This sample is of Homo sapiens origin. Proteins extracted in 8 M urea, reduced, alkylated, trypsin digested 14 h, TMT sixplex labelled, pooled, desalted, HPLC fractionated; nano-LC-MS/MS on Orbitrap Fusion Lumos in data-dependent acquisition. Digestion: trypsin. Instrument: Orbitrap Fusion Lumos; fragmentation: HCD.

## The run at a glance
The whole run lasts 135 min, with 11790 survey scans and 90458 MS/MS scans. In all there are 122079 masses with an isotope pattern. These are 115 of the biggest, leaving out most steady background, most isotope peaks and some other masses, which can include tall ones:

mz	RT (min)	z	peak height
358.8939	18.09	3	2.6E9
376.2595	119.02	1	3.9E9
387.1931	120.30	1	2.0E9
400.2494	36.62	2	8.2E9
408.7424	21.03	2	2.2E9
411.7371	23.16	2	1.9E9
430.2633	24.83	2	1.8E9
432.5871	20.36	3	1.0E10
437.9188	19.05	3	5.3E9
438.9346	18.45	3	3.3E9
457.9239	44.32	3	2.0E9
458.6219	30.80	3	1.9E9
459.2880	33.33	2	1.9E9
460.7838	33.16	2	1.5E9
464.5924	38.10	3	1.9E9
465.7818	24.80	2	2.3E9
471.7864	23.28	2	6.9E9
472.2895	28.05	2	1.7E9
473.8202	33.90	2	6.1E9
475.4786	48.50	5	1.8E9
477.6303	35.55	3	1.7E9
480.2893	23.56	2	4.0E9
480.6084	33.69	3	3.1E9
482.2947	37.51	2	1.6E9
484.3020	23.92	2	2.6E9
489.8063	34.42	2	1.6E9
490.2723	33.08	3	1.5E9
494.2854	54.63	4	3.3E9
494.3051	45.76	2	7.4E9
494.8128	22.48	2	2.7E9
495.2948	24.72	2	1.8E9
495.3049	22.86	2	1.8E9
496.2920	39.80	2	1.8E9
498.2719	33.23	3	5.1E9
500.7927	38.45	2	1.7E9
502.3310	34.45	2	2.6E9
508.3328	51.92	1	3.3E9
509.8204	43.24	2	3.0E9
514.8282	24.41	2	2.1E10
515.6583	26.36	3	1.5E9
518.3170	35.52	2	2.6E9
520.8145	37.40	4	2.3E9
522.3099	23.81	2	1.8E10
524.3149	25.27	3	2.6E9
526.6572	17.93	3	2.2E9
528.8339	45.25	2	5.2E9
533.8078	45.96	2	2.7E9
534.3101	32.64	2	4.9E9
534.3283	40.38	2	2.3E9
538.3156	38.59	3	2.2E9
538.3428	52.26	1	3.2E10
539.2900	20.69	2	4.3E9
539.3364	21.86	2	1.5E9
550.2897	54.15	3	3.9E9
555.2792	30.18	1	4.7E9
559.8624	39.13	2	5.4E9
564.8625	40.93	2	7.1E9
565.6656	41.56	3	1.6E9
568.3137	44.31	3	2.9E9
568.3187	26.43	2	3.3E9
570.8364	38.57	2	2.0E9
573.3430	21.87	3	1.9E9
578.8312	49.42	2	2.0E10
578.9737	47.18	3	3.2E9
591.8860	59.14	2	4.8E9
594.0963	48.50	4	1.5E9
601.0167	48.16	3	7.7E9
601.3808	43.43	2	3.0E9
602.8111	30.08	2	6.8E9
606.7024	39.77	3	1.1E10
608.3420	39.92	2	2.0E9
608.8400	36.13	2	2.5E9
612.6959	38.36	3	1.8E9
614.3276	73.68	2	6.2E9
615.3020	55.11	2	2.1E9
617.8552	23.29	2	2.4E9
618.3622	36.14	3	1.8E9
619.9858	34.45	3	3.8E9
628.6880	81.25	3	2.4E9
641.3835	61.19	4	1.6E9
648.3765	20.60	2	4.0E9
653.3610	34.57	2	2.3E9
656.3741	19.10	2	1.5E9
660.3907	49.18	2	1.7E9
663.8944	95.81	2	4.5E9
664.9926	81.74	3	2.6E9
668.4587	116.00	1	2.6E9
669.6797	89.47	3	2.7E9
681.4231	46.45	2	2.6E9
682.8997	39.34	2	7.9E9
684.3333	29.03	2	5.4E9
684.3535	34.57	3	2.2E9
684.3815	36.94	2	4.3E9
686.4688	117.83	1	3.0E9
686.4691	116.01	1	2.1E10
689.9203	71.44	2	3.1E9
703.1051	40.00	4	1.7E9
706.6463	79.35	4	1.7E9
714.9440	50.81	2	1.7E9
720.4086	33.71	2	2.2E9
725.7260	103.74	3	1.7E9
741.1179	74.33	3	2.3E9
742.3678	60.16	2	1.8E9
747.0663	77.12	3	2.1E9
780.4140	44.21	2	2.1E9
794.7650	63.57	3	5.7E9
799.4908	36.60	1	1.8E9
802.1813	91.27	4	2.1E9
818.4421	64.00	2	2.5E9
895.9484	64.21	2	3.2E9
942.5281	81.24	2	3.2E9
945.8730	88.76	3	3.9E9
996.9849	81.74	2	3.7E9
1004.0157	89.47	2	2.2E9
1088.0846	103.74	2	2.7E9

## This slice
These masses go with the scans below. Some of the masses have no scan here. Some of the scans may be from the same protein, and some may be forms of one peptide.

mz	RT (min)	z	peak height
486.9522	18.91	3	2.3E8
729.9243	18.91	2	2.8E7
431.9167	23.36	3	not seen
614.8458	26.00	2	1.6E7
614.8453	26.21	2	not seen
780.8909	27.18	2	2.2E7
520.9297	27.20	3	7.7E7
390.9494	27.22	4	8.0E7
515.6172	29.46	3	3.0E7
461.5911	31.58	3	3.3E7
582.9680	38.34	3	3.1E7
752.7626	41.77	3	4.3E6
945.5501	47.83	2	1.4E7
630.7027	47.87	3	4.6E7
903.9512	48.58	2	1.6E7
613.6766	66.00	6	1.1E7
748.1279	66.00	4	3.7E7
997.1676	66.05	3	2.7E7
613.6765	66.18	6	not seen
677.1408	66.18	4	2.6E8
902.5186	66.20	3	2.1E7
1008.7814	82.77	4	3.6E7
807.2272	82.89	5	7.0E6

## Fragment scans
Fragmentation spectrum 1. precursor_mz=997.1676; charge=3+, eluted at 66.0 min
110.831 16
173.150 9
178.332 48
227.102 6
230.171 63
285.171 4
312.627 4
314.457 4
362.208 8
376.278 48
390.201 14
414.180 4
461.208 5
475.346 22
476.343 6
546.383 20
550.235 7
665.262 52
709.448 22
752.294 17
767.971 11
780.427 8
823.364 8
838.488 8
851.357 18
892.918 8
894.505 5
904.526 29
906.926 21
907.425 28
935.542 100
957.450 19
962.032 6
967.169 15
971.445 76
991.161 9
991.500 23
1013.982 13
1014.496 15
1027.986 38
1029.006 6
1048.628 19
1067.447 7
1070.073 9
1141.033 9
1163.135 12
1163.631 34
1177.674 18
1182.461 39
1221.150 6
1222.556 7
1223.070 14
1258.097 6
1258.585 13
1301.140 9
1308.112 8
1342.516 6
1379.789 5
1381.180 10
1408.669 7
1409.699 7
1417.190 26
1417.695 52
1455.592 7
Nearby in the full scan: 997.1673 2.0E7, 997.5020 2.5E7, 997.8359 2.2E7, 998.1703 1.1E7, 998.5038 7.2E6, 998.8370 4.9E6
Peptide: [+229.1629]-C[+57.0215]C[+57.0215]DSVSEDC[+57.0215]IK[+229.1629]ELPEYAVK[+229.1629]
How sure: high, 99%
Source protein: Vitamin D-binding protein (GC, Q3MHN5, Bos taurus), a common contaminant
Annotated peaks: y1 = 376.278, y2 = 475.346, y3 = 546.383, y4 = 709.448, y5 = 838.488, y6 = 935.542, y7 = 1048.628, y8 = 1177.674, y9++ = 767.971, y11++ = 904.526, y12++ = 962.032, y14++ = 1070.073, y16++ = 1163.135, b1 = 390.201, b2 = 550.235, b3 = 665.262, b4 = 752.294, b5 = 851.357, b7 = 1067.447, b8 = 1182.461, b9 = 1342.516, b10 = 1455.592, b11++ = 906.926, b12++ = 971.445, b13++ = 1027.986, b15++ = 1141.033, b16++ = 1222.556, b17++ = 1258.097, a1 = 362.208, a5 = 823.364, p-H2O+++ = 991.161, p-NH3+++ = 991.500, internal-PE = 227.102, internal-PEYA = 461.208, intact tag = 230.171, b11++ isotope = 907.425

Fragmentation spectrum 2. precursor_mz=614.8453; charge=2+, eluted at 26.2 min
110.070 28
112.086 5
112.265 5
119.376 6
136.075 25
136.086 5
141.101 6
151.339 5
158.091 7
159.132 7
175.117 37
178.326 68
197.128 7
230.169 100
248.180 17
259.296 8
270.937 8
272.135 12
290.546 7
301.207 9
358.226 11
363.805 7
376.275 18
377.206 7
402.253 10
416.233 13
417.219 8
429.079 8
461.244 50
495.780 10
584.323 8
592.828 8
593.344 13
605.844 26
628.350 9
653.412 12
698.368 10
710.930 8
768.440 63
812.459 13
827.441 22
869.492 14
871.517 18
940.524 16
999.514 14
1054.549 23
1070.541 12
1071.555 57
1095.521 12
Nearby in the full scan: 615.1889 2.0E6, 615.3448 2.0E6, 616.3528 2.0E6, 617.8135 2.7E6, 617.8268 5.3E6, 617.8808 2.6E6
Peptide: [+229.1629]-ATPEAIQNR
How sure: high, 98%
Source protein: RNA-binding protein 41 (RBM41, Q96IZ5)
Annotated peaks: y1 = 175.117, y3 = 417.219, y7 = 827.441, b1 = 301.207, b2 = 402.253, b4 = 628.350, b6 = 812.459, b7 = 940.524, y1-NH3 = 158.091, y2-NH3 = 272.135, y5-NH3 = 584.323, p-H2O++ = 605.844, R-NH3 immonium = 112.086, intact tag = 230.169

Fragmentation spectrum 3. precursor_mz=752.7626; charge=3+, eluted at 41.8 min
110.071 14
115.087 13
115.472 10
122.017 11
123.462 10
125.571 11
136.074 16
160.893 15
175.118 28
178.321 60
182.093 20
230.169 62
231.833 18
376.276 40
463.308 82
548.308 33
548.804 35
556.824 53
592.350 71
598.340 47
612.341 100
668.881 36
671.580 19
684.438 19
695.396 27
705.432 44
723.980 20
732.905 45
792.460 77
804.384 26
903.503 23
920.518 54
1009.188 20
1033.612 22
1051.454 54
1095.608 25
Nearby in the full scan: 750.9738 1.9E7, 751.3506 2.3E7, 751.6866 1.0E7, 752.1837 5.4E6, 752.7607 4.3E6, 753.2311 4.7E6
Peptide: [+229.1629]-RPSAAPASQQLQSLESK[+229.1629]
How sure: high, 99%
Source protein: Adhesion G-protein coupled receptor G1 (ADGRG1, Q9Y653)
Annotated peaks: y1 = 376.276, y2 = 463.308, y3 = 592.350, y4 = 705.432, y5 = 792.460, y6 = 920.518, y7 = 1033.612, b9 = 1095.608, b9++ = 548.308, b10++ = 612.341, b11++ = 668.881, b12++ = 732.905, y6-NH3 = 903.503, b5-NH3 = 695.396, intact tag = 230.169

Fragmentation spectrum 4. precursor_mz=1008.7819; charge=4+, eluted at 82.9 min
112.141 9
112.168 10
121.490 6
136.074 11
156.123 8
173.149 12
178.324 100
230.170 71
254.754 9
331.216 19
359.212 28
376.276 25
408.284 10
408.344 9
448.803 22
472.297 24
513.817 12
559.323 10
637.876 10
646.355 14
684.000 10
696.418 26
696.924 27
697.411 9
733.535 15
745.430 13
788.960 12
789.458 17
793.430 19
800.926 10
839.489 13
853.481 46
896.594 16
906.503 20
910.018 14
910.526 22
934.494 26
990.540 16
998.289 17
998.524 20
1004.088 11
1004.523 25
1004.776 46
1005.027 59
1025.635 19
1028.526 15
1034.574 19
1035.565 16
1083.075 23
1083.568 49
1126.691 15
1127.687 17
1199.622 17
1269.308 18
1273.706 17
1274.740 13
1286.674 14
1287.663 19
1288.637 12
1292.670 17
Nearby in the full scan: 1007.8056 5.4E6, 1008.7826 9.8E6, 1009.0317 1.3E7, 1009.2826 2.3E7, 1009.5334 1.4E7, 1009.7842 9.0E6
Peptide: [+229.1629]-ELSSFIQK[+229.1629]GQELC[+57.0215]ADYSENTFTEYK[+229.1629]K[+229.1629]
How sure: high, 99%
Source protein: Vitamin D-binding protein (GC, Q3MHN5, Bos taurus), a common contaminant
Annotated peaks: y1 = 376.276, y2 = 733.535, y3 = 896.594, y3++ = 448.803, y4 = 1025.635, y5 = 1126.691, y11++ = 934.494, b1 = 359.212, b2 = 472.297, b3 = 559.323, b4 = 646.355, b5 = 793.430, b6 = 906.503, b7 = 1034.574, b8++ = 696.418, b10++ = 788.960, b11++ = 853.481, b12++ = 910.018, b15++ = 1083.075, y9-NH3++ = 800.926, a1 = 331.216, p-NH3++++ = 1004.523, Y immonium = 136.074, intact tag = 230.170, b8++ isotope = 696.924, b10++ isotope = 789.458, b12++ isotope = 910.526, p-NH3++++ isotope = 1004.776, p-NH3++++ 2nd isotope = 1005.027, b15++ isotope = 1083.568, y5 isotope = 1127.687

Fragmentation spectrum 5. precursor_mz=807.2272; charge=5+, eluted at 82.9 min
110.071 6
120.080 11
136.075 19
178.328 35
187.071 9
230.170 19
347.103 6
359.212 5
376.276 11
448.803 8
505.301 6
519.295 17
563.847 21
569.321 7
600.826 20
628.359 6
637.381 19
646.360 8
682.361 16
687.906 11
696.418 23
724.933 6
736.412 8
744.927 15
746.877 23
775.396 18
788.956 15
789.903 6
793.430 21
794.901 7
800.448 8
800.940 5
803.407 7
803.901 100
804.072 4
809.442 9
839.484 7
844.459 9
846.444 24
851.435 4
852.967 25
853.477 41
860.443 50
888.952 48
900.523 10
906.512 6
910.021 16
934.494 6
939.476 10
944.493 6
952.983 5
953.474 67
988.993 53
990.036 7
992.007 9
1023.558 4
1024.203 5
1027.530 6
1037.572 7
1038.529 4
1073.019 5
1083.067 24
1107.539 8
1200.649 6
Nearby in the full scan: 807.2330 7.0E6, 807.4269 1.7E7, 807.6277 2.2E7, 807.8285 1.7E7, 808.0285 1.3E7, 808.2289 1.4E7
Same neutral mass as scan 4, at another charge and at about the same time. The peaks in common include that scan's b8++, b10++, b11++, b12++, b15++, y1, y3++ and y11++.
Peptide: [+229.1629]-ELSSFIQK[+229.1629]GQELC[+57.0215]ADYSENTFTEYK[+229.1629]K[+229.1629]
How sure: high, 99%
Source protein: Vitamin D-binding protein (GC, Q3MHN5, Bos taurus), a common contaminant
Annotated peaks: y1 = 376.276, y3++ = 448.803, y5++ = 563.847, y6++ = 637.381, y7++ = 687.906, y8++ = 744.927, y9++ = 809.442, y10++ = 852.967, y11++ = 934.494, y12++ = 992.007, y13++ = 1027.530, y14++ = 1107.539, b1 = 359.212, b4 = 646.360, b5 = 793.430, b6 = 906.512, b8++ = 696.418, b9++ = 724.933, b10++ = 788.956, b11++ = 853.477, b12++ = 910.021, b13++ = 990.036, b15++ = 1083.067, y8-NH3++ = 736.412, y9-H2O++ = 800.448, y9-NH3++ = 800.940, internal-C[+57.0215]AD = 347.103, F immonium = 120.080, Y immonium = 136.075, intact tag = 230.170

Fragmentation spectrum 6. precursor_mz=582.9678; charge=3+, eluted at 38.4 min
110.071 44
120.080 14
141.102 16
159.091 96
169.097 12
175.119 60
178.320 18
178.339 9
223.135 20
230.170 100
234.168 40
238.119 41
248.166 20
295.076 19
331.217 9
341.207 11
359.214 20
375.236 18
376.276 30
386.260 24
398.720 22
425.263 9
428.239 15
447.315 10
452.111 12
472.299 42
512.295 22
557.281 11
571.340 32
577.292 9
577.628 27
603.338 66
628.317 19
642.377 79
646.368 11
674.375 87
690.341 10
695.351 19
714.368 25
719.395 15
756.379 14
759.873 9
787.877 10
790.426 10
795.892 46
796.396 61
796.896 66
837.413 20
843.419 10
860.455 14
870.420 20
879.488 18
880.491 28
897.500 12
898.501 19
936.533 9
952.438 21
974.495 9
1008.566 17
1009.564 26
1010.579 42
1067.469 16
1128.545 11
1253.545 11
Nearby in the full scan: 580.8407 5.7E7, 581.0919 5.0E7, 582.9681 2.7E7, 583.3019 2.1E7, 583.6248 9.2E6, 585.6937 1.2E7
Peptide: [+229.1629]-ELMAWNQAENRR
How sure: high, 99%
Source protein: Small ribosomal subunit protein mS26 (MRPS26, Q9BYN8)
Annotated peaks: y1 = 175.119, y2 = 331.217, y3++ = 223.135, b1 = 359.214, b2 = 472.299, b3 = 603.338, b4 = 674.375, b5 = 860.455, b6 = 974.495, y3-NH3 = 428.239, y4-NH3 = 557.281, y5-NH3 = 628.317, y6-NH3 = 756.379, y7-NH3 = 870.420, p-NH3+++ = 577.292, W immonium = 159.091, intact tag = 230.170

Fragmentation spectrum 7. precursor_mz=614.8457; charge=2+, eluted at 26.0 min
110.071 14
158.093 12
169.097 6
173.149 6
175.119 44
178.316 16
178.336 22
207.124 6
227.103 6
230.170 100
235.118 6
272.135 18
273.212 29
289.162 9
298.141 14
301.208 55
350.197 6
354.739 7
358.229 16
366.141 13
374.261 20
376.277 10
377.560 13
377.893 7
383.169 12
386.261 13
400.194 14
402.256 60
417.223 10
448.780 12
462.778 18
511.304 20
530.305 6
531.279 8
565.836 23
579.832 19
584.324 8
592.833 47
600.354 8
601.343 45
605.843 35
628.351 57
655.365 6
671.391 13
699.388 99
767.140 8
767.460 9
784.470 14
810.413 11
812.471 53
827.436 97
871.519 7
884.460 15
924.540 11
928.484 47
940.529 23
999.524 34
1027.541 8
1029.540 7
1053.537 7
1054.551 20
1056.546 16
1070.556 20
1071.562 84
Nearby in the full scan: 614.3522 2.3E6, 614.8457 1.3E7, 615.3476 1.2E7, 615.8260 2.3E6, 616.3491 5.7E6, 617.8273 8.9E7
The same precursor as scan 2 and at about the same time. Shared peaks include scan 2's b1, b2, b4, b6, b7, y1, y3 and y7.
Peptide: [+229.1629]-ATPEAIQNR
How sure: high, 99%
Source protein: RNA-binding protein 41 (RBM41, Q96IZ5)
Annotated peaks: y1 = 175.119, y2 = 289.162, y3 = 417.223, y4 = 530.305, y5 = 601.343, y7 = 827.436, y8 = 928.484, b1 = 301.208, b2 = 402.256, b4 = 628.351, b5 = 699.388, b6 = 812.471, b7 = 940.529, y1-NH3 = 158.093, y2-NH3 = 272.135, y3-NH3 = 400.194, y7-NH3 = 810.413, a1 = 273.212, a2 = 374.261, a4 = 600.354, a5 = 671.391, p-H2O++ = 605.843, internal-PE = 227.103, internal-PEA = 298.141, intact tag = 230.170

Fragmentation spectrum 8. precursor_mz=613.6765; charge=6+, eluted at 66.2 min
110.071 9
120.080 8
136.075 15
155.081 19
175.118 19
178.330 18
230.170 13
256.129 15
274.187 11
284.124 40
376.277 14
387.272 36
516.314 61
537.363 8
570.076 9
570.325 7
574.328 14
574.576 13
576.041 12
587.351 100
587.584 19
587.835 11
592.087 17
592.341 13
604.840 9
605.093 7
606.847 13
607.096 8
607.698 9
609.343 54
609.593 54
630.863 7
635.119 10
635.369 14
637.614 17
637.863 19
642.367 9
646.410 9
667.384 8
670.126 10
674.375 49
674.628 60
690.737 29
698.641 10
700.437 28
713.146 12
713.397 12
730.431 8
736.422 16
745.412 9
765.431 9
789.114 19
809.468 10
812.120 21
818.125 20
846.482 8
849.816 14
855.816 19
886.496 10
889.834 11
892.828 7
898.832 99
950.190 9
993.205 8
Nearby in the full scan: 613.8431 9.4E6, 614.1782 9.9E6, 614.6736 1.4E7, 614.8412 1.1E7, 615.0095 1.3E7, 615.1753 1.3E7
Peptide: [+229.1629]-HITLDK[+229.1629]TWK[+229.1629]GSDHSASLEPGELAELVR
How sure: high, 99%
Source protein: N-acetylneuraminate-9-phosphate synthase (NANS, Q9NR45)
Annotated peaks: y1 = 175.118, y2 = 274.187, y3 = 387.272, y4 = 516.314, y5 = 587.351, y6 = 700.437, y8 = 886.496, b5 = 809.468, b12+++ = 690.737, b13+++ = 736.422, b14+++ = 765.431, b15+++ = 789.114, b16+++ = 818.125, b17+++ = 855.816, b18+++ = 898.832, b20+++ = 950.190, b21+++ = 993.205, y5-NH3 = 570.325, internal-PG = 155.081, internal-EPG = 284.124, H immonium = 110.071, intact tag = 230.170

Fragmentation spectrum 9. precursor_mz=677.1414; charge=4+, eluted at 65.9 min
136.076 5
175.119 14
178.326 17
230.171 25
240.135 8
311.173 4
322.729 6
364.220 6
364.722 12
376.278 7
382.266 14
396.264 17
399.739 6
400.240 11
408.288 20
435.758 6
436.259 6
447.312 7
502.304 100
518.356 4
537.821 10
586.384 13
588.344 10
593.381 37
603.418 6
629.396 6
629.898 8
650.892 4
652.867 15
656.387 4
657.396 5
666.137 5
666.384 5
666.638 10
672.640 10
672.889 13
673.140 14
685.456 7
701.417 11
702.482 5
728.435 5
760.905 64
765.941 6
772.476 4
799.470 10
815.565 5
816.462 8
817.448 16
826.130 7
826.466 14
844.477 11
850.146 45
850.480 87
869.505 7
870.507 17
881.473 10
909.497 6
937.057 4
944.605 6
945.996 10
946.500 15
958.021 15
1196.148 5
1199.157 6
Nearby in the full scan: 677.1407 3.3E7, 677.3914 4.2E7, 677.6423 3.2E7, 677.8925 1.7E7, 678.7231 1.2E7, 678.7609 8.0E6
Peptide: [+229.1629]-GK[+229.1629]FPDATETDLQELVAK[+229.1629]R
How sure: high, 99%
Source protein: Vitamin D-binding protein (GC, Q3MHN5, Bos taurus), a common contaminant
Annotated peaks: y1 = 175.119, y3 = 603.418, y4 = 702.482, y5 = 815.565, y5++ = 408.288, y6 = 944.605, y8++ = 593.381, y9++ = 650.892, y10++ = 701.417, y11++ = 765.941, y12++ = 816.462, y14++ = 909.497, y15++ = 958.021, b2++ = 322.729, b3++ = 396.264, b5++ = 502.304, b6++ = 537.821, b7++ = 588.344, b8++ = 652.867, b10++ = 760.905, b11++ = 817.448, b12++ = 881.473, b13++ = 945.996, b17+++ = 844.477, y3-NH3 = 586.384, y4-NH3 = 685.456, p-H2O++++ = 672.640, p-NH3++++ = 672.889, intact tag = 230.171, p-NH3++++ isotope = 673.140, b13++ isotope = 946.500

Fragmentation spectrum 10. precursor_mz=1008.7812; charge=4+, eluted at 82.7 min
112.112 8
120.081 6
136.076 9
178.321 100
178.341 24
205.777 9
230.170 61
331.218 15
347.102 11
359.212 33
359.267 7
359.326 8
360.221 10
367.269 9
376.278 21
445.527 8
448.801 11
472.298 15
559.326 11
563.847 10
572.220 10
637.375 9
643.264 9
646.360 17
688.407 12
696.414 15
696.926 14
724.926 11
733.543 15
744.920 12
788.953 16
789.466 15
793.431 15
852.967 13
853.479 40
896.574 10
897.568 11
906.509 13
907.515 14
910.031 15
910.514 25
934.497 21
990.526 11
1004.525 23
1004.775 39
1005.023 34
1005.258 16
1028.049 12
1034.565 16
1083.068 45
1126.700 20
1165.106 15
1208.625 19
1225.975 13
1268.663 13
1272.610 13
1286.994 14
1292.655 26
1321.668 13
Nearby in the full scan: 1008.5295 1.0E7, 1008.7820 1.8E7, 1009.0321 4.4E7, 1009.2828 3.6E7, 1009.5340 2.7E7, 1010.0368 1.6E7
The same precursor as scan 4 and at about the same time. The peaks in common include that scan's b11++, b12++, b15++, y1, y2, y3++, y5 and y11++.
Peptide: [+229.1629]-ELSSFIQK[+229.1629]GQELC[+57.0215]ADYSENTFTEYK[+229.1629]K[+229.1629]
How sure: high, 99%
Source protein: Vitamin D-binding protein (GC, Q3MHN5, Bos taurus), a common contaminant
Annotated peaks: y1 = 376.278, y2 = 733.543, y2++ = 367.269, y3++ = 448.801, y5 = 1126.700, y5++ = 563.847, y6++ = 637.375, y8++ = 744.920, y10++ = 852.967, y11++ = 934.497, y17++ = 1292.655, b1 = 359.212, b2 = 472.298, b3 = 559.326, b4 = 646.360, b5 = 793.431, b6 = 906.509, b7 = 1034.565, b8++ = 696.414, b9++ = 724.926, b10++ = 788.953, b11++ = 853.479, b12++ = 910.031, b15++ = 1083.068, a1 = 331.218, p-NH3++++ = 1004.525, internal-C[+57.0215]AD = 347.102, F immonium = 120.081, Y immonium = 136.076, intact tag = 230.170, b6 isotope = 907.515, p-NH3++++ isotope = 1004.775, p-NH3++++ 2nd isotope = 1005.023

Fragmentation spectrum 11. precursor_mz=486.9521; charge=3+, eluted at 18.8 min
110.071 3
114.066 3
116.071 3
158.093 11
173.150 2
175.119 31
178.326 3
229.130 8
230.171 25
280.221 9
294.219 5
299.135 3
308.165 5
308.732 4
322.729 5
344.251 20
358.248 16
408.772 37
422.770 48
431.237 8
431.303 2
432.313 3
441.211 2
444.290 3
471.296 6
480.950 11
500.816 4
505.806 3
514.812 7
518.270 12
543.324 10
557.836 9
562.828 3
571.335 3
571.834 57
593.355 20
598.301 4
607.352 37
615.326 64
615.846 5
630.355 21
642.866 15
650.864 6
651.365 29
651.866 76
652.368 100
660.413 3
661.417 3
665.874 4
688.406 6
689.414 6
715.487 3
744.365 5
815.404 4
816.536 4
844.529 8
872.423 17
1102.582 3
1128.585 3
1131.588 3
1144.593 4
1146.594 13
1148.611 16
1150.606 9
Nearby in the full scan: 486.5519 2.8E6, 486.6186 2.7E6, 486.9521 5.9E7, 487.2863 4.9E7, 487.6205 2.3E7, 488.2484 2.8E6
Peptide: [+229.1629]-K[+229.1629]GAEPSGGAAR
How sure: high, 99%
Source protein: Ubiquitin-conjugating enzyme E2 C (UBE2C, O00762)
Annotated peaks: y1 = 175.119, y5 = 431.237, y6 = 518.270, y7 = 615.326, y7++ = 308.165, y8 = 744.365, y9 = 815.404, y10 = 872.423, b1++ = 294.219, b2++ = 322.729, b3 = 715.487, b3++ = 358.248, b4 = 844.529, b4++ = 422.770, b5++ = 471.296, b6++ = 514.812, b7++ = 543.324, b8++ = 571.834, b9++ = 607.352, b10++ = 642.866, y1-NH3 = 158.093, y2-NH3 = 229.130, y7-NH3 = 598.301, b6-H2O++ = 505.806, b8-H2O++ = 562.828, a4 = 816.536, p-H2O+++ = 480.950, internal-PSGG = 299.135, internal-PSGGAA = 441.211, intact tag = 230.171

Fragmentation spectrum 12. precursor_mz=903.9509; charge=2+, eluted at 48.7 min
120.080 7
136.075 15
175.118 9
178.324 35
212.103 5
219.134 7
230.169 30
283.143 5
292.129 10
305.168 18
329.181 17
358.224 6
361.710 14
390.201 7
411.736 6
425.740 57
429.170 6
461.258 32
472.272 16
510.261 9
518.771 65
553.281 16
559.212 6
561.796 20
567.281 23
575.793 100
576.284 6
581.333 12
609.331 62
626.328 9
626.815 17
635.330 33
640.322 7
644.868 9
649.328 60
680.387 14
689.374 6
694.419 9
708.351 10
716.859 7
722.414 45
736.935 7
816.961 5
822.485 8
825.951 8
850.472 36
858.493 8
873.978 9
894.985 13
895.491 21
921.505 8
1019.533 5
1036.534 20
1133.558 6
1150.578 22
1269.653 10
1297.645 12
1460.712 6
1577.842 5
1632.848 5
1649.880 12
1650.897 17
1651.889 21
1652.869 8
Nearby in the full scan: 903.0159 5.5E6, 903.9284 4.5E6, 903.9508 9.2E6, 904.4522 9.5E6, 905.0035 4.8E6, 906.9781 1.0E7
Peptide: [+229.1629]-QNHLQADNFYQTV
How sure: high, 99%
Source protein: Cysteine-rich motor neuron 1 protein (CRIM1, Q9NZV1)
Annotated peaks: y2 = 219.134, b1 = 358.224, b2 = 472.272, b3 = 609.331, b4 = 722.414, b5 = 850.472, b6 = 921.505, b6++ = 461.258, b7 = 1036.534, b7++ = 518.771, b8 = 1150.578, b8++ = 575.793, b9 = 1297.645, b9++ = 649.328, b10 = 1460.712, y3-H2O = 329.181, b8-NH3 = 1133.558, b8-NH3++ = 567.281, b9-H2O++ = 640.322, a3 = 581.333, a4 = 694.419, a9 = 1269.653, internal-YQ = 292.129, internal-QADN = 429.170, F immonium = 120.080, Y immonium = 136.075, intact tag = 230.169

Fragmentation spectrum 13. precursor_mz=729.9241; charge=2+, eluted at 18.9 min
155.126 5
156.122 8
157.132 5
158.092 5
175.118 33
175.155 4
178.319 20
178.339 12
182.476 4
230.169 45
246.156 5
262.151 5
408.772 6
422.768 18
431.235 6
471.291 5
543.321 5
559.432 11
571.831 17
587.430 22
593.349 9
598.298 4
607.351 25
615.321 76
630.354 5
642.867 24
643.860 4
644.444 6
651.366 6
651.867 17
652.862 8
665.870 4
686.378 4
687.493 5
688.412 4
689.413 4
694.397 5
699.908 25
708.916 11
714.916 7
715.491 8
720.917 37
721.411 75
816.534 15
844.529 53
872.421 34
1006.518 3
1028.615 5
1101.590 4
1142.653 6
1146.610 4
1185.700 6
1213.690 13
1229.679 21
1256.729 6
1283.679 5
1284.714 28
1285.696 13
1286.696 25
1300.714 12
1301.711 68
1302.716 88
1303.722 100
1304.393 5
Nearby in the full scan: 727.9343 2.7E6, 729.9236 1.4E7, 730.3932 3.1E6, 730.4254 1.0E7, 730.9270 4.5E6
The same neutral mass as scan 11, at another charge and at about the same time. Recurring here: that scan's b7++, b8++, b9++, b10++, y1, y5, y7 and y10.
Peptide: [+229.1629]-K[+229.1629]GAEPSGGAAR
How sure: high, 99%
Source protein: Ubiquitin-conjugating enzyme E2 C (UBE2C, O00762)
Annotated peaks: y1 = 175.118, y2 = 246.156, y5 = 431.235, y7 = 615.321, y10 = 872.421, b1 = 587.430, b2 = 644.444, b3 = 715.491, b4 = 844.529, b5++ = 471.291, b6 = 1028.615, b7++ = 543.321, b8 = 1142.653, b8++ = 571.831, b9 = 1213.690, b9++ = 607.351, b10 = 1284.714, b10++ = 642.867, y1-NH3 = 158.092, y7-NH3 = 598.298, a1 = 559.432, a3 = 687.493, a4 = 816.534, a9 = 1185.700, a10 = 1256.729, p-H2O++ = 720.917, p-NH3++ = 721.411, intact tag = 230.169

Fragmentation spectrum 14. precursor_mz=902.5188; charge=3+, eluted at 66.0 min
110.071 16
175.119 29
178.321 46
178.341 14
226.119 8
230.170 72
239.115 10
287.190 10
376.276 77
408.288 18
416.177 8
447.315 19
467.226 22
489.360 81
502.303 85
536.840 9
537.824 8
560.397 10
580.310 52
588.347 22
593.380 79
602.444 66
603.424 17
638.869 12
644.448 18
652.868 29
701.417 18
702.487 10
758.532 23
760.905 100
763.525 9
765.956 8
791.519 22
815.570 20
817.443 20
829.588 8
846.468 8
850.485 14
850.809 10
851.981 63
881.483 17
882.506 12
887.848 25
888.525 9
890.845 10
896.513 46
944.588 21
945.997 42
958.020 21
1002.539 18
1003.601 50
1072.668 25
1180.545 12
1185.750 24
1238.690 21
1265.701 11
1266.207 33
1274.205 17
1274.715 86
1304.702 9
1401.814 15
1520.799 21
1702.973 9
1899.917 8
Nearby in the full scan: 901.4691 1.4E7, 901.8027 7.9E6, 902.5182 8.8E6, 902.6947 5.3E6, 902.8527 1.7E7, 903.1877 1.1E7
The same neutral mass as scan 9, at another charge and at about the same time. The peaks in common include scan 9's y1, y3, y4, y5, y5++, y8++, y10++ and y15++.
Peptide: [+229.1629]-GK[+229.1629]FPDATETDLQELVAK[+229.1629]R
How sure: high, 99%
Source protein: Vitamin D-binding protein (GC, Q3MHN5, Bos taurus), a common contaminant
Annotated peaks: y1 = 175.119, y3 = 603.424, y4 = 702.487, y5 = 815.570, y5++ = 408.288, y7 = 1072.668, y7++ = 536.840, y8 = 1185.750, y8++ = 593.380, y10 = 1401.814, y10++ = 701.417, y13 = 1702.973, y13++ = 851.981, y15++ = 958.020, b1 = 287.190, b2 = 644.448, b3 = 791.519, b5 = 1003.601, b5++ = 502.303, b6++ = 537.824, b7++ = 588.347, b8++ = 652.868, b10 = 1520.799, b10++ = 760.905, b11++ = 817.443, b12++ = 881.483, b13++ = 945.997, b14++ = 1002.539, b17++ = 1266.207, a3 = 763.525, p-H2O+++ = 896.513, intact tag = 230.170

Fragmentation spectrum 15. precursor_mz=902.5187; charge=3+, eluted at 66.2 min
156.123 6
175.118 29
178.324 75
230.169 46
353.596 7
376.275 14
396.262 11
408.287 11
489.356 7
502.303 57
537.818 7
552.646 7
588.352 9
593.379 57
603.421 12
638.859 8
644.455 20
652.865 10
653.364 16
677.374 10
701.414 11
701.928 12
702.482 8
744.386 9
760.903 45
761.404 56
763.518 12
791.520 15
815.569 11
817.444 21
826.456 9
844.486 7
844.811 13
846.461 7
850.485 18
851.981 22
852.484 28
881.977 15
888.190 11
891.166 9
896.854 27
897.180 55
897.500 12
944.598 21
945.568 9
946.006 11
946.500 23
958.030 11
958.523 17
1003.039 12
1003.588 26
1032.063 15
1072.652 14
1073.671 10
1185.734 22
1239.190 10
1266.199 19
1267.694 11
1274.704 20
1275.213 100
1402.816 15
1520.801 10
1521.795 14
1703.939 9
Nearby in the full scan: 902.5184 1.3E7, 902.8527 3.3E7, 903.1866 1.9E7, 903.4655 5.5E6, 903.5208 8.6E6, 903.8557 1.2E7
Same precursor as scan 14 and at about the same time. Recurring here: scan 14's y5, y5++, y7, y8, y8++, y10++, y13++ and y15++.
Peptide: [+229.1629]-GK[+229.1629]FPDATETDLQELVAK[+229.1629]R
How sure: high, 99%
Source protein: Vitamin D-binding protein (GC, Q3MHN5, Bos taurus), a common contaminant
Annotated peaks: y1 = 175.118, y3 = 603.421, y4 = 702.482, y5 = 815.569, y5++ = 408.287, y6 = 944.598, y7 = 1072.652, y8 = 1185.734, y8++ = 593.379, y10++ = 701.414, y13++ = 851.981, y15++ = 958.030, b2 = 644.455, b3 = 791.520, b3++ = 396.262, b5 = 1003.588, b5++ = 502.303, b6++ = 537.818, b7++ = 588.352, b8++ = 652.865, b10 = 1520.801, b10++ = 760.903, b11++ = 817.444, b13++ = 946.006, b17++ = 1266.199, a3 = 763.518, p-NH3+++ = 896.854, intact tag = 230.169, b10++ isotope = 761.404, y13++ isotope = 852.484, p-NH3+++ isotope = 897.180, b13++ isotope = 946.500, y15++ isotope = 958.523, b10 isotope = 1521.795

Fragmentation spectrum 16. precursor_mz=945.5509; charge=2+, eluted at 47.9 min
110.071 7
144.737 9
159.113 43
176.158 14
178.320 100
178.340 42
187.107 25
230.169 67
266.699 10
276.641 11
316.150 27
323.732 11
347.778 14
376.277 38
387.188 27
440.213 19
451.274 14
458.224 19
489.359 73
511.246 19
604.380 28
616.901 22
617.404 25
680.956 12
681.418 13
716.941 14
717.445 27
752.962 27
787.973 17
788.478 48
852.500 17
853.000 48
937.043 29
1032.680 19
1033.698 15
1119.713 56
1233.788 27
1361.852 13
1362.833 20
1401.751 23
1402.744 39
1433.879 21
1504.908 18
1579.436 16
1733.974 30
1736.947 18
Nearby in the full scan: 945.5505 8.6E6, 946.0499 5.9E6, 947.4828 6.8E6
Peptide: SVEAAAELSAK[+229.1629]DLK[+229.1629]
How sure: high, 99%
Source protein: Parathymosin (PTMS, P20962)
Annotated peaks: y1 = 376.277, y2 = 489.359, y3 = 604.380, y5 = 1032.680, y6 = 1119.713, y7++ = 616.901, y8 = 1361.852, y8++ = 681.418, y9++ = 716.941, y11++ = 787.973, y12++ = 852.500, b2 = 187.107, b3 = 316.150, b4 = 387.188, b5 = 458.224, b12 = 1401.751, b5-H2O = 440.213, b6-H2O = 511.246, a2 = 159.113, p-NH3++ = 937.043, intact tag = 230.169, y7++ isotope = 617.404, b12 isotope = 1402.744

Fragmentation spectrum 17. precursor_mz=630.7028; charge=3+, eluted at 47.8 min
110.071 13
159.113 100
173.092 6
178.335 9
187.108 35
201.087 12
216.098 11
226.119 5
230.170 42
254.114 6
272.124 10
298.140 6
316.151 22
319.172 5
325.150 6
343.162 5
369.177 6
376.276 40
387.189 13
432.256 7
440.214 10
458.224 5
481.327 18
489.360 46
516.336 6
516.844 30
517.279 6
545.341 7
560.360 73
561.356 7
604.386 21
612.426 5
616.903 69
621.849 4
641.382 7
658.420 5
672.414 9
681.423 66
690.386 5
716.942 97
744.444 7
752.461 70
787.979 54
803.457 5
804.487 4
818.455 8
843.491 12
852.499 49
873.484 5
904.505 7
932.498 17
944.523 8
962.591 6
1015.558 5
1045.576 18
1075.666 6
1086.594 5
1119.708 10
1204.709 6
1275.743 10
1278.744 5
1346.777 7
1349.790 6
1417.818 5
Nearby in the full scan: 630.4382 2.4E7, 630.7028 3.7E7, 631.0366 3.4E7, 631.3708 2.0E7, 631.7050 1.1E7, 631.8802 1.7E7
Same neutral mass as scan 16, at another charge and at about the same time. Recurring here: scan 16's y2, y3, y6, y7++, y8++, y9++, y11++ and y12++.
Peptide: SVEAAAELSAK[+229.1629]DLK[+229.1629]
How sure: high, 99%
Source protein: Parathymosin (PTMS, P20962)
Annotated peaks: y1 = 376.276, y2 = 489.360, y3 = 604.386, y4++ = 481.327, y5++ = 516.844, y6 = 1119.708, y6++ = 560.360, y7++ = 616.903, y8++ = 681.423, y9++ = 716.942, y10++ = 752.461, y11++ = 787.979, y12++ = 852.499, b2 = 187.108, b3 = 316.151, b4 = 387.189, b5 = 458.224, y8-H2O++ = 672.414, y12-H2O++ = 843.491, b3-H2O = 298.140, b4-H2O = 369.177, b5-H2O = 440.214, a2 = 159.113, internal-EA-CO = 173.092, internal-EA = 201.087, internal-EAA-H2O = 254.114, internal-EAA = 272.124, internal-EAAA = 343.162, internal-SAK[+229.1629] = 516.336, intact tag = 230.170

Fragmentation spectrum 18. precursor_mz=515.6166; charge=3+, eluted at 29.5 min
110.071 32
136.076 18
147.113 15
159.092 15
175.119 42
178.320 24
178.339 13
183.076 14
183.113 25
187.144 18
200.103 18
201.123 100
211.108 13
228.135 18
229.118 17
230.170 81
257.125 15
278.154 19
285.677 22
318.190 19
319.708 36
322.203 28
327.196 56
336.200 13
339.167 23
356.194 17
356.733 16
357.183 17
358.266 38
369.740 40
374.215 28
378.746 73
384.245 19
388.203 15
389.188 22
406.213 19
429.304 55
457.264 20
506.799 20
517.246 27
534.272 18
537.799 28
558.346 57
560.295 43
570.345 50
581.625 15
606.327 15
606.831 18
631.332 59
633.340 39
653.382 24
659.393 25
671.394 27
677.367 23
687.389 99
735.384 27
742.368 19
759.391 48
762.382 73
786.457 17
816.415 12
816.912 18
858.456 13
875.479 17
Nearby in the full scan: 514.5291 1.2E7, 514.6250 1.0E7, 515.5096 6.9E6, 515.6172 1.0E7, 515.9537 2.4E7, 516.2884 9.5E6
Peptide: K[+229.1629]AEEVQAWAQR
How sure: high, 99%
Source protein: Small ribosomal subunit protein mS26 (MRPS26, Q9BYN8)
Annotated peaks: y1 = 175.119, y3 = 374.215, y4 = 560.295, y5 = 631.332, y6 = 759.391, y7 = 858.456, b2 = 429.304, b3 = 558.346, b4 = 687.389, b5 = 786.457, y6-NH3 = 742.368, a4 = 659.393, W immonium = 159.092, intact tag = 230.170

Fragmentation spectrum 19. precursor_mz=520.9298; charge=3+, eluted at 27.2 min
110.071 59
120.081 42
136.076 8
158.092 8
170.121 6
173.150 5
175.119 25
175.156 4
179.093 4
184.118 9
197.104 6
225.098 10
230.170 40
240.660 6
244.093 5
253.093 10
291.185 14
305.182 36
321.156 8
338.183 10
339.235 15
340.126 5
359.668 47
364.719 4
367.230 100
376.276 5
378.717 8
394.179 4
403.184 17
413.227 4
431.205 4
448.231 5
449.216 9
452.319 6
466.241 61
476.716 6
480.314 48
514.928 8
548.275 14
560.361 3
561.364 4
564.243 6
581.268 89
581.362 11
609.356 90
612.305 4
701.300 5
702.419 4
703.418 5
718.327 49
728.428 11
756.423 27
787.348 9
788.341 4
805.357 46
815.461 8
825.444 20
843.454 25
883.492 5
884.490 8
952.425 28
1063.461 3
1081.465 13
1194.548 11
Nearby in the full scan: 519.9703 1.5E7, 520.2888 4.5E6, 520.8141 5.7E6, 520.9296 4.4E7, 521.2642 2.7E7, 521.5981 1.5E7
Peptide: [+229.1629]-HLEFSHDQYR
How sure: high, 99%
Source protein: N-acetylneuraminate-9-phosphate synthase (NANS, Q9NR45)
Annotated peaks: y1 = 175.119, y2 = 338.183, y3 = 466.241, y4 = 581.268, y5 = 718.327, y5++ = 359.668, y6 = 805.357, y6++ = 403.184, y7 = 952.425, y7++ = 476.716, y8 = 1081.465, y9 = 1194.548, b1 = 367.230, b1++ = 184.118, b2 = 480.314, b2++ = 240.660, b3 = 609.356, b3++ = 305.182, b4 = 756.423, b4++ = 378.717, b5 = 843.454, b7++ = 548.275, b8++ = 612.305, y1-NH3 = 158.092, y2-NH3 = 321.156, y3-H2O = 448.231, y3-NH3 = 449.216, y4-NH3 = 564.243, y5-NH3 = 701.300, y6-H2O = 787.348, y6-NH3 = 788.341, y6-H2O++ = 394.179, y8-H2O = 1063.461, b5-H2O = 825.444, b5-H2O++ = 413.227, a1 = 339.235, a2 = 452.319, a3 = 581.362, a4 = 728.428, a5 = 815.461, p-H2O+++ = 514.928, internal-SH-CO = 197.104, internal-SH = 225.098, internal-DQ = 244.093, internal-HD = 253.093, internal-SHD = 340.126, H immonium = 110.071, F immonium = 120.081, Y immonium = 136.076, intact tag = 230.170

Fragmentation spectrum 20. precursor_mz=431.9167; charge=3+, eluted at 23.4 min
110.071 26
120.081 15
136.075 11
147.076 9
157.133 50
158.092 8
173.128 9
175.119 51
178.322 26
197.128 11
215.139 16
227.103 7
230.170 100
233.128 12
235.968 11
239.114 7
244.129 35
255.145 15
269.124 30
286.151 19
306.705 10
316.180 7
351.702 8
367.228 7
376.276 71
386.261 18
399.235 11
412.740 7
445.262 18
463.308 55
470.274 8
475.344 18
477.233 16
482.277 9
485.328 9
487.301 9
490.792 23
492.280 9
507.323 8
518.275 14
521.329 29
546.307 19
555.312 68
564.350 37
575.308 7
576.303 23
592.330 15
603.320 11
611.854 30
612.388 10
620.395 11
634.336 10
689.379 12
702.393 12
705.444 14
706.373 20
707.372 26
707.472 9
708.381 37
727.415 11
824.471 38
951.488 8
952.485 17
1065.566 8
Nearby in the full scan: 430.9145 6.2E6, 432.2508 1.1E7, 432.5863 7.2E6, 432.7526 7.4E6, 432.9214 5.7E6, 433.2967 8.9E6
Peptide: ALERPYTSK[+229.1629]
How sure: high, 99%
Source protein: N-acetylneuraminate-9-phosphate synthase (NANS, Q9NR45)
Annotated peaks: y1 = 376.276, y2 = 463.308, y4 = 727.415, y5 = 824.471, y5++ = 412.740, y6++ = 490.792, y7++ = 555.312, y8++ = 611.854, b4 = 470.274, y6-NH3++ = 482.277, y7-H2O++ = 546.307, a2 = 157.133, internal-LER = 399.235, internal-RPYT = 518.275, Y immonium = 136.075, intact tag = 230.170

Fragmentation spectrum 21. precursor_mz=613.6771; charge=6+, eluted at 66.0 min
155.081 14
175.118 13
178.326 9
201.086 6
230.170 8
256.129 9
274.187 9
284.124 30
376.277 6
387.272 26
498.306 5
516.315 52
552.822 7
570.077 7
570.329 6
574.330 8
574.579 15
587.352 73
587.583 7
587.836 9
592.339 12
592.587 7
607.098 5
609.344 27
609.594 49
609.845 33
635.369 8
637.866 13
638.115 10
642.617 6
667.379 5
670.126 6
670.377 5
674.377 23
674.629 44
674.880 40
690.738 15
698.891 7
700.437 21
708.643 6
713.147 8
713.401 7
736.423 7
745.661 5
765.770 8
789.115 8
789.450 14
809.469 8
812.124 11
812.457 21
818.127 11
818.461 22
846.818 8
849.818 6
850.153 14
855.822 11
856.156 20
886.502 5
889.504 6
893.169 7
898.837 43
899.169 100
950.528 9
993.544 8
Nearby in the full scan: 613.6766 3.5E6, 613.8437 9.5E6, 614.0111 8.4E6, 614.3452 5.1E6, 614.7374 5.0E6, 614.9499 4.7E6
The same precursor as scan 8 and at about the same time. Shared peaks include scan 8's b18+++, y1, y2, y3, y4, y5, y6 and y8.
Peptide: [+229.1629]-HITLDK[+229.1629]TWK[+229.1629]GSDHSASLEPGELAELVR
How sure: high, 99%
Source protein: N-acetylneuraminate-9-phosphate synthase (NANS, Q9NR45)
Annotated peaks: y1 = 175.118, y2 = 274.187, y3 = 387.272, y4 = 516.315, y5 = 587.352, y6 = 700.437, y8 = 886.502, b5 = 809.469, b12+++ = 690.738, b13+++ = 736.423, b15+++ = 789.115, b16+++ = 818.127, b17+++ = 855.822, b18+++ = 898.837, y4-H2O = 498.306, y5-NH3 = 570.329, y7-NH3 = 812.457, internal-EPG = 284.124, intact tag = 230.170, b15+++ isotope = 789.450, b16+++ isotope = 818.461, b17+++ isotope = 856.156, b18+++ isotope = 899.169

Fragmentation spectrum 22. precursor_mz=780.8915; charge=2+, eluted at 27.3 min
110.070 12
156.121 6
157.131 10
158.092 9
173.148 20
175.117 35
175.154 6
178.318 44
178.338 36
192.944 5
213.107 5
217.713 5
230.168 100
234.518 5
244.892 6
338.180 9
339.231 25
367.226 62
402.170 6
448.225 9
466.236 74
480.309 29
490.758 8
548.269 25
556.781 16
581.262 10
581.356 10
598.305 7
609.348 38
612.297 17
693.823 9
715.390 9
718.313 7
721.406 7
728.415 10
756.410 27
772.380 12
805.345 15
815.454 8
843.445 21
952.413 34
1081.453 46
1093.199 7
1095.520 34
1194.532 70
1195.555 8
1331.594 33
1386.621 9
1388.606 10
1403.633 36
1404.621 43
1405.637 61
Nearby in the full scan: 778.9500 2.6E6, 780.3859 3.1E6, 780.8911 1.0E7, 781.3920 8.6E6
The same neutral mass as scan 19, in a different charge state and at about the same time. The peaks in common include that scan's y2, y3, y4, y5, y6, y7, y8 and y9.
Peptide: [+229.1629]-HLEFSHDQYR
How sure: high, 99%
Source protein: N-acetylneuraminate-9-phosphate synthase (NANS, Q9NR45)
Annotated peaks: y1 = 175.117, y2 = 338.180, y3 = 466.236, y4 = 581.262, y5 = 718.313, y6 = 805.345, y7 = 952.413, y8 = 1081.453, y9 = 1194.532, b1 = 367.226, b2 = 480.309, b3 = 609.348, b4 = 756.410, b5 = 843.445, b6++ = 490.758, b7 = 1095.520, b7++ = 548.269, b8++ = 612.297, b9 = 1386.621, b9++ = 693.823, y1-NH3 = 158.092, y3-H2O = 448.225, a1 = 339.231, a3 = 581.356, a4 = 728.415, a5 = 815.454, p-NH3++ = 772.380, H immonium = 110.070, intact tag = 230.168

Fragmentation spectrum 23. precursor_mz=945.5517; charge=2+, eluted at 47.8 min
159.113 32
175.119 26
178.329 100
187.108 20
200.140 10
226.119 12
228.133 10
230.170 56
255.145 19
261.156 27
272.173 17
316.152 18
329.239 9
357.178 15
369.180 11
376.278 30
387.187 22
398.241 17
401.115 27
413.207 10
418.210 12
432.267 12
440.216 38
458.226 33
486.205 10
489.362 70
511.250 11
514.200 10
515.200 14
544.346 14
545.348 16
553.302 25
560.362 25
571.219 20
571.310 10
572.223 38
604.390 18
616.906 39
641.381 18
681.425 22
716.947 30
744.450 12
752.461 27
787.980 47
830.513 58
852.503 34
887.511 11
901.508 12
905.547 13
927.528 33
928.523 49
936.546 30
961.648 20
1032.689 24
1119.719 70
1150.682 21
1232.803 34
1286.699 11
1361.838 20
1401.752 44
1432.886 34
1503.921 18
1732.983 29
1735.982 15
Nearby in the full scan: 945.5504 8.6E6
Same precursor as scan 16 and at about the same time. The peaks in common include scan 16's y5, y6, y7++, y8, y8++, y9++, y11++ and y12++.
Peptide: SVEAAAELSAK[+229.1629]DLK[+229.1629]
How sure: high, 99%
Source protein: Parathymosin (PTMS, P20962)
Annotated peaks: y1 = 376.278, y2 = 489.362, y3 = 604.390, y4 = 961.648, y5 = 1032.689, y6 = 1119.719, y7 = 1232.803, y7++ = 616.906, y8 = 1361.838, y8++ = 681.425, y9 = 1432.886, y9++ = 716.947, y10 = 1503.921, y10++ = 752.461, y11++ = 787.980, y12++ = 852.503, b2 = 187.108, b3 = 316.152, b4 = 387.187, b5 = 458.226, b12 = 1401.752, b4-H2O = 369.180, b5-H2O = 440.216, b6-H2O = 511.250, a2 = 159.113, p-H2O++ = 936.546, intact tag = 230.170

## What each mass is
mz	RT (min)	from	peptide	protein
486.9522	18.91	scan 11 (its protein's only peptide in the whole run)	[+229.1629]-K[+229.1629]GAEPSGGAAR	UBE2C (rests on one peptide)
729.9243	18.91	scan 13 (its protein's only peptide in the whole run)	[+229.1629]-K[+229.1629]GAEPSGGAAR	UBE2C (rests on one peptide)
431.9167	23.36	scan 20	ALERPYTSK[+229.1629]	NANS
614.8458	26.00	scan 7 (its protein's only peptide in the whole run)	[+229.1629]-ATPEAIQNR	RBM41 (rests on one peptide)
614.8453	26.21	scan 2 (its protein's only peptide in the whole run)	[+229.1629]-ATPEAIQNR	RBM41 (rests on one peptide)
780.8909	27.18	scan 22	[+229.1629]-HLEFSHDQYR	NANS
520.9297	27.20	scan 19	[+229.1629]-HLEFSHDQYR	NANS
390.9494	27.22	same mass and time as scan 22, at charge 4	[+229.1629]-HLEFSHDQYR	NANS
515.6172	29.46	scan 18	K[+229.1629]AEEVQAWAQR	MRPS26
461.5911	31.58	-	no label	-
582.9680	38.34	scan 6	[+229.1629]-ELMAWNQAENRR	MRPS26
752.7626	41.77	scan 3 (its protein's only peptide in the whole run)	[+229.1629]-RPSAAPASQQLQSLESK[+229.1629]	ADGRG1 (rests on one peptide)
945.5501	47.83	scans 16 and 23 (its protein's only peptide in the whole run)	SVEAAAELSAK[+229.1629]DLK[+229.1629]	PTMS (rests on one peptide)
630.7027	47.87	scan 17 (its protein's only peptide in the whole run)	SVEAAAELSAK[+229.1629]DLK[+229.1629]	PTMS (rests on one peptide)
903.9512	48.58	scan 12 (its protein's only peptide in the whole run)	[+229.1629]-QNHLQADNFYQTV	CRIM1 (rests on one peptide)
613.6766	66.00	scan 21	[+229.1629]-HITLDK[+229.1629]TWK[+229.1629]GSDHSASLEPGELAELVR	NANS
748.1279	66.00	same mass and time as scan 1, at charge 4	[+229.1629]-C[+57.0215]C[+57.0215]DSVSEDC[+57.0215]IK[+229.1629]ELPEYAVK[+229.1629]	GC of Bos taurus, a contaminant
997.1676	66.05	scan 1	[+229.1629]-C[+57.0215]C[+57.0215]DSVSEDC[+57.0215]IK[+229.1629]ELPEYAVK[+229.1629]	GC of Bos taurus, a contaminant
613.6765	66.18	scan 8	[+229.1629]-HITLDK[+229.1629]TWK[+229.1629]GSDHSASLEPGELAELVR	NANS
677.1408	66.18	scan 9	[+229.1629]-GK[+229.1629]FPDATETDLQELVAK[+229.1629]R	GC of Bos taurus, a contaminant
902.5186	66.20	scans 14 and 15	[+229.1629]-GK[+229.1629]FPDATETDLQELVAK[+229.1629]R	GC of Bos taurus, a contaminant
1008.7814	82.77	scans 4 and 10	[+229.1629]-ELSSFIQK[+229.1629]GQELC[+57.0215]ADYSENTFTEYK[+229.1629]K[+229.1629]	GC of Bos taurus, a contaminant
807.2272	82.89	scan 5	[+229.1629]-ELSSFIQK[+229.1629]GQELC[+57.0215]ADYSENTFTEYK[+229.1629]K[+229.1629]	GC of Bos taurus, a contaminant

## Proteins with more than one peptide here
- Scans 1, 4, 5, 9, 10, 14 and 15: 3 peptides of Vitamin D-binding protein (GC, Q3MHN5, Bos taurus), a common contaminant. These scans cover residues 265-283, 394-419 and 427-444 of its 474 residues.
- Scans 6 and 18: 2 peptides of Small ribosomal subunit protein mS26 (MRPS26, Q9BYN8). These scans cover residues 104-115 and 142-152 of its 205 residues.
- Scans 8, 19, 20, 21 and 22: 3 peptides of N-acetylneuraminate-9-phosphate synthase (NANS, Q9NR45). These scans cover residues 66-74, 87-96 and 238-264 of its 359 residues.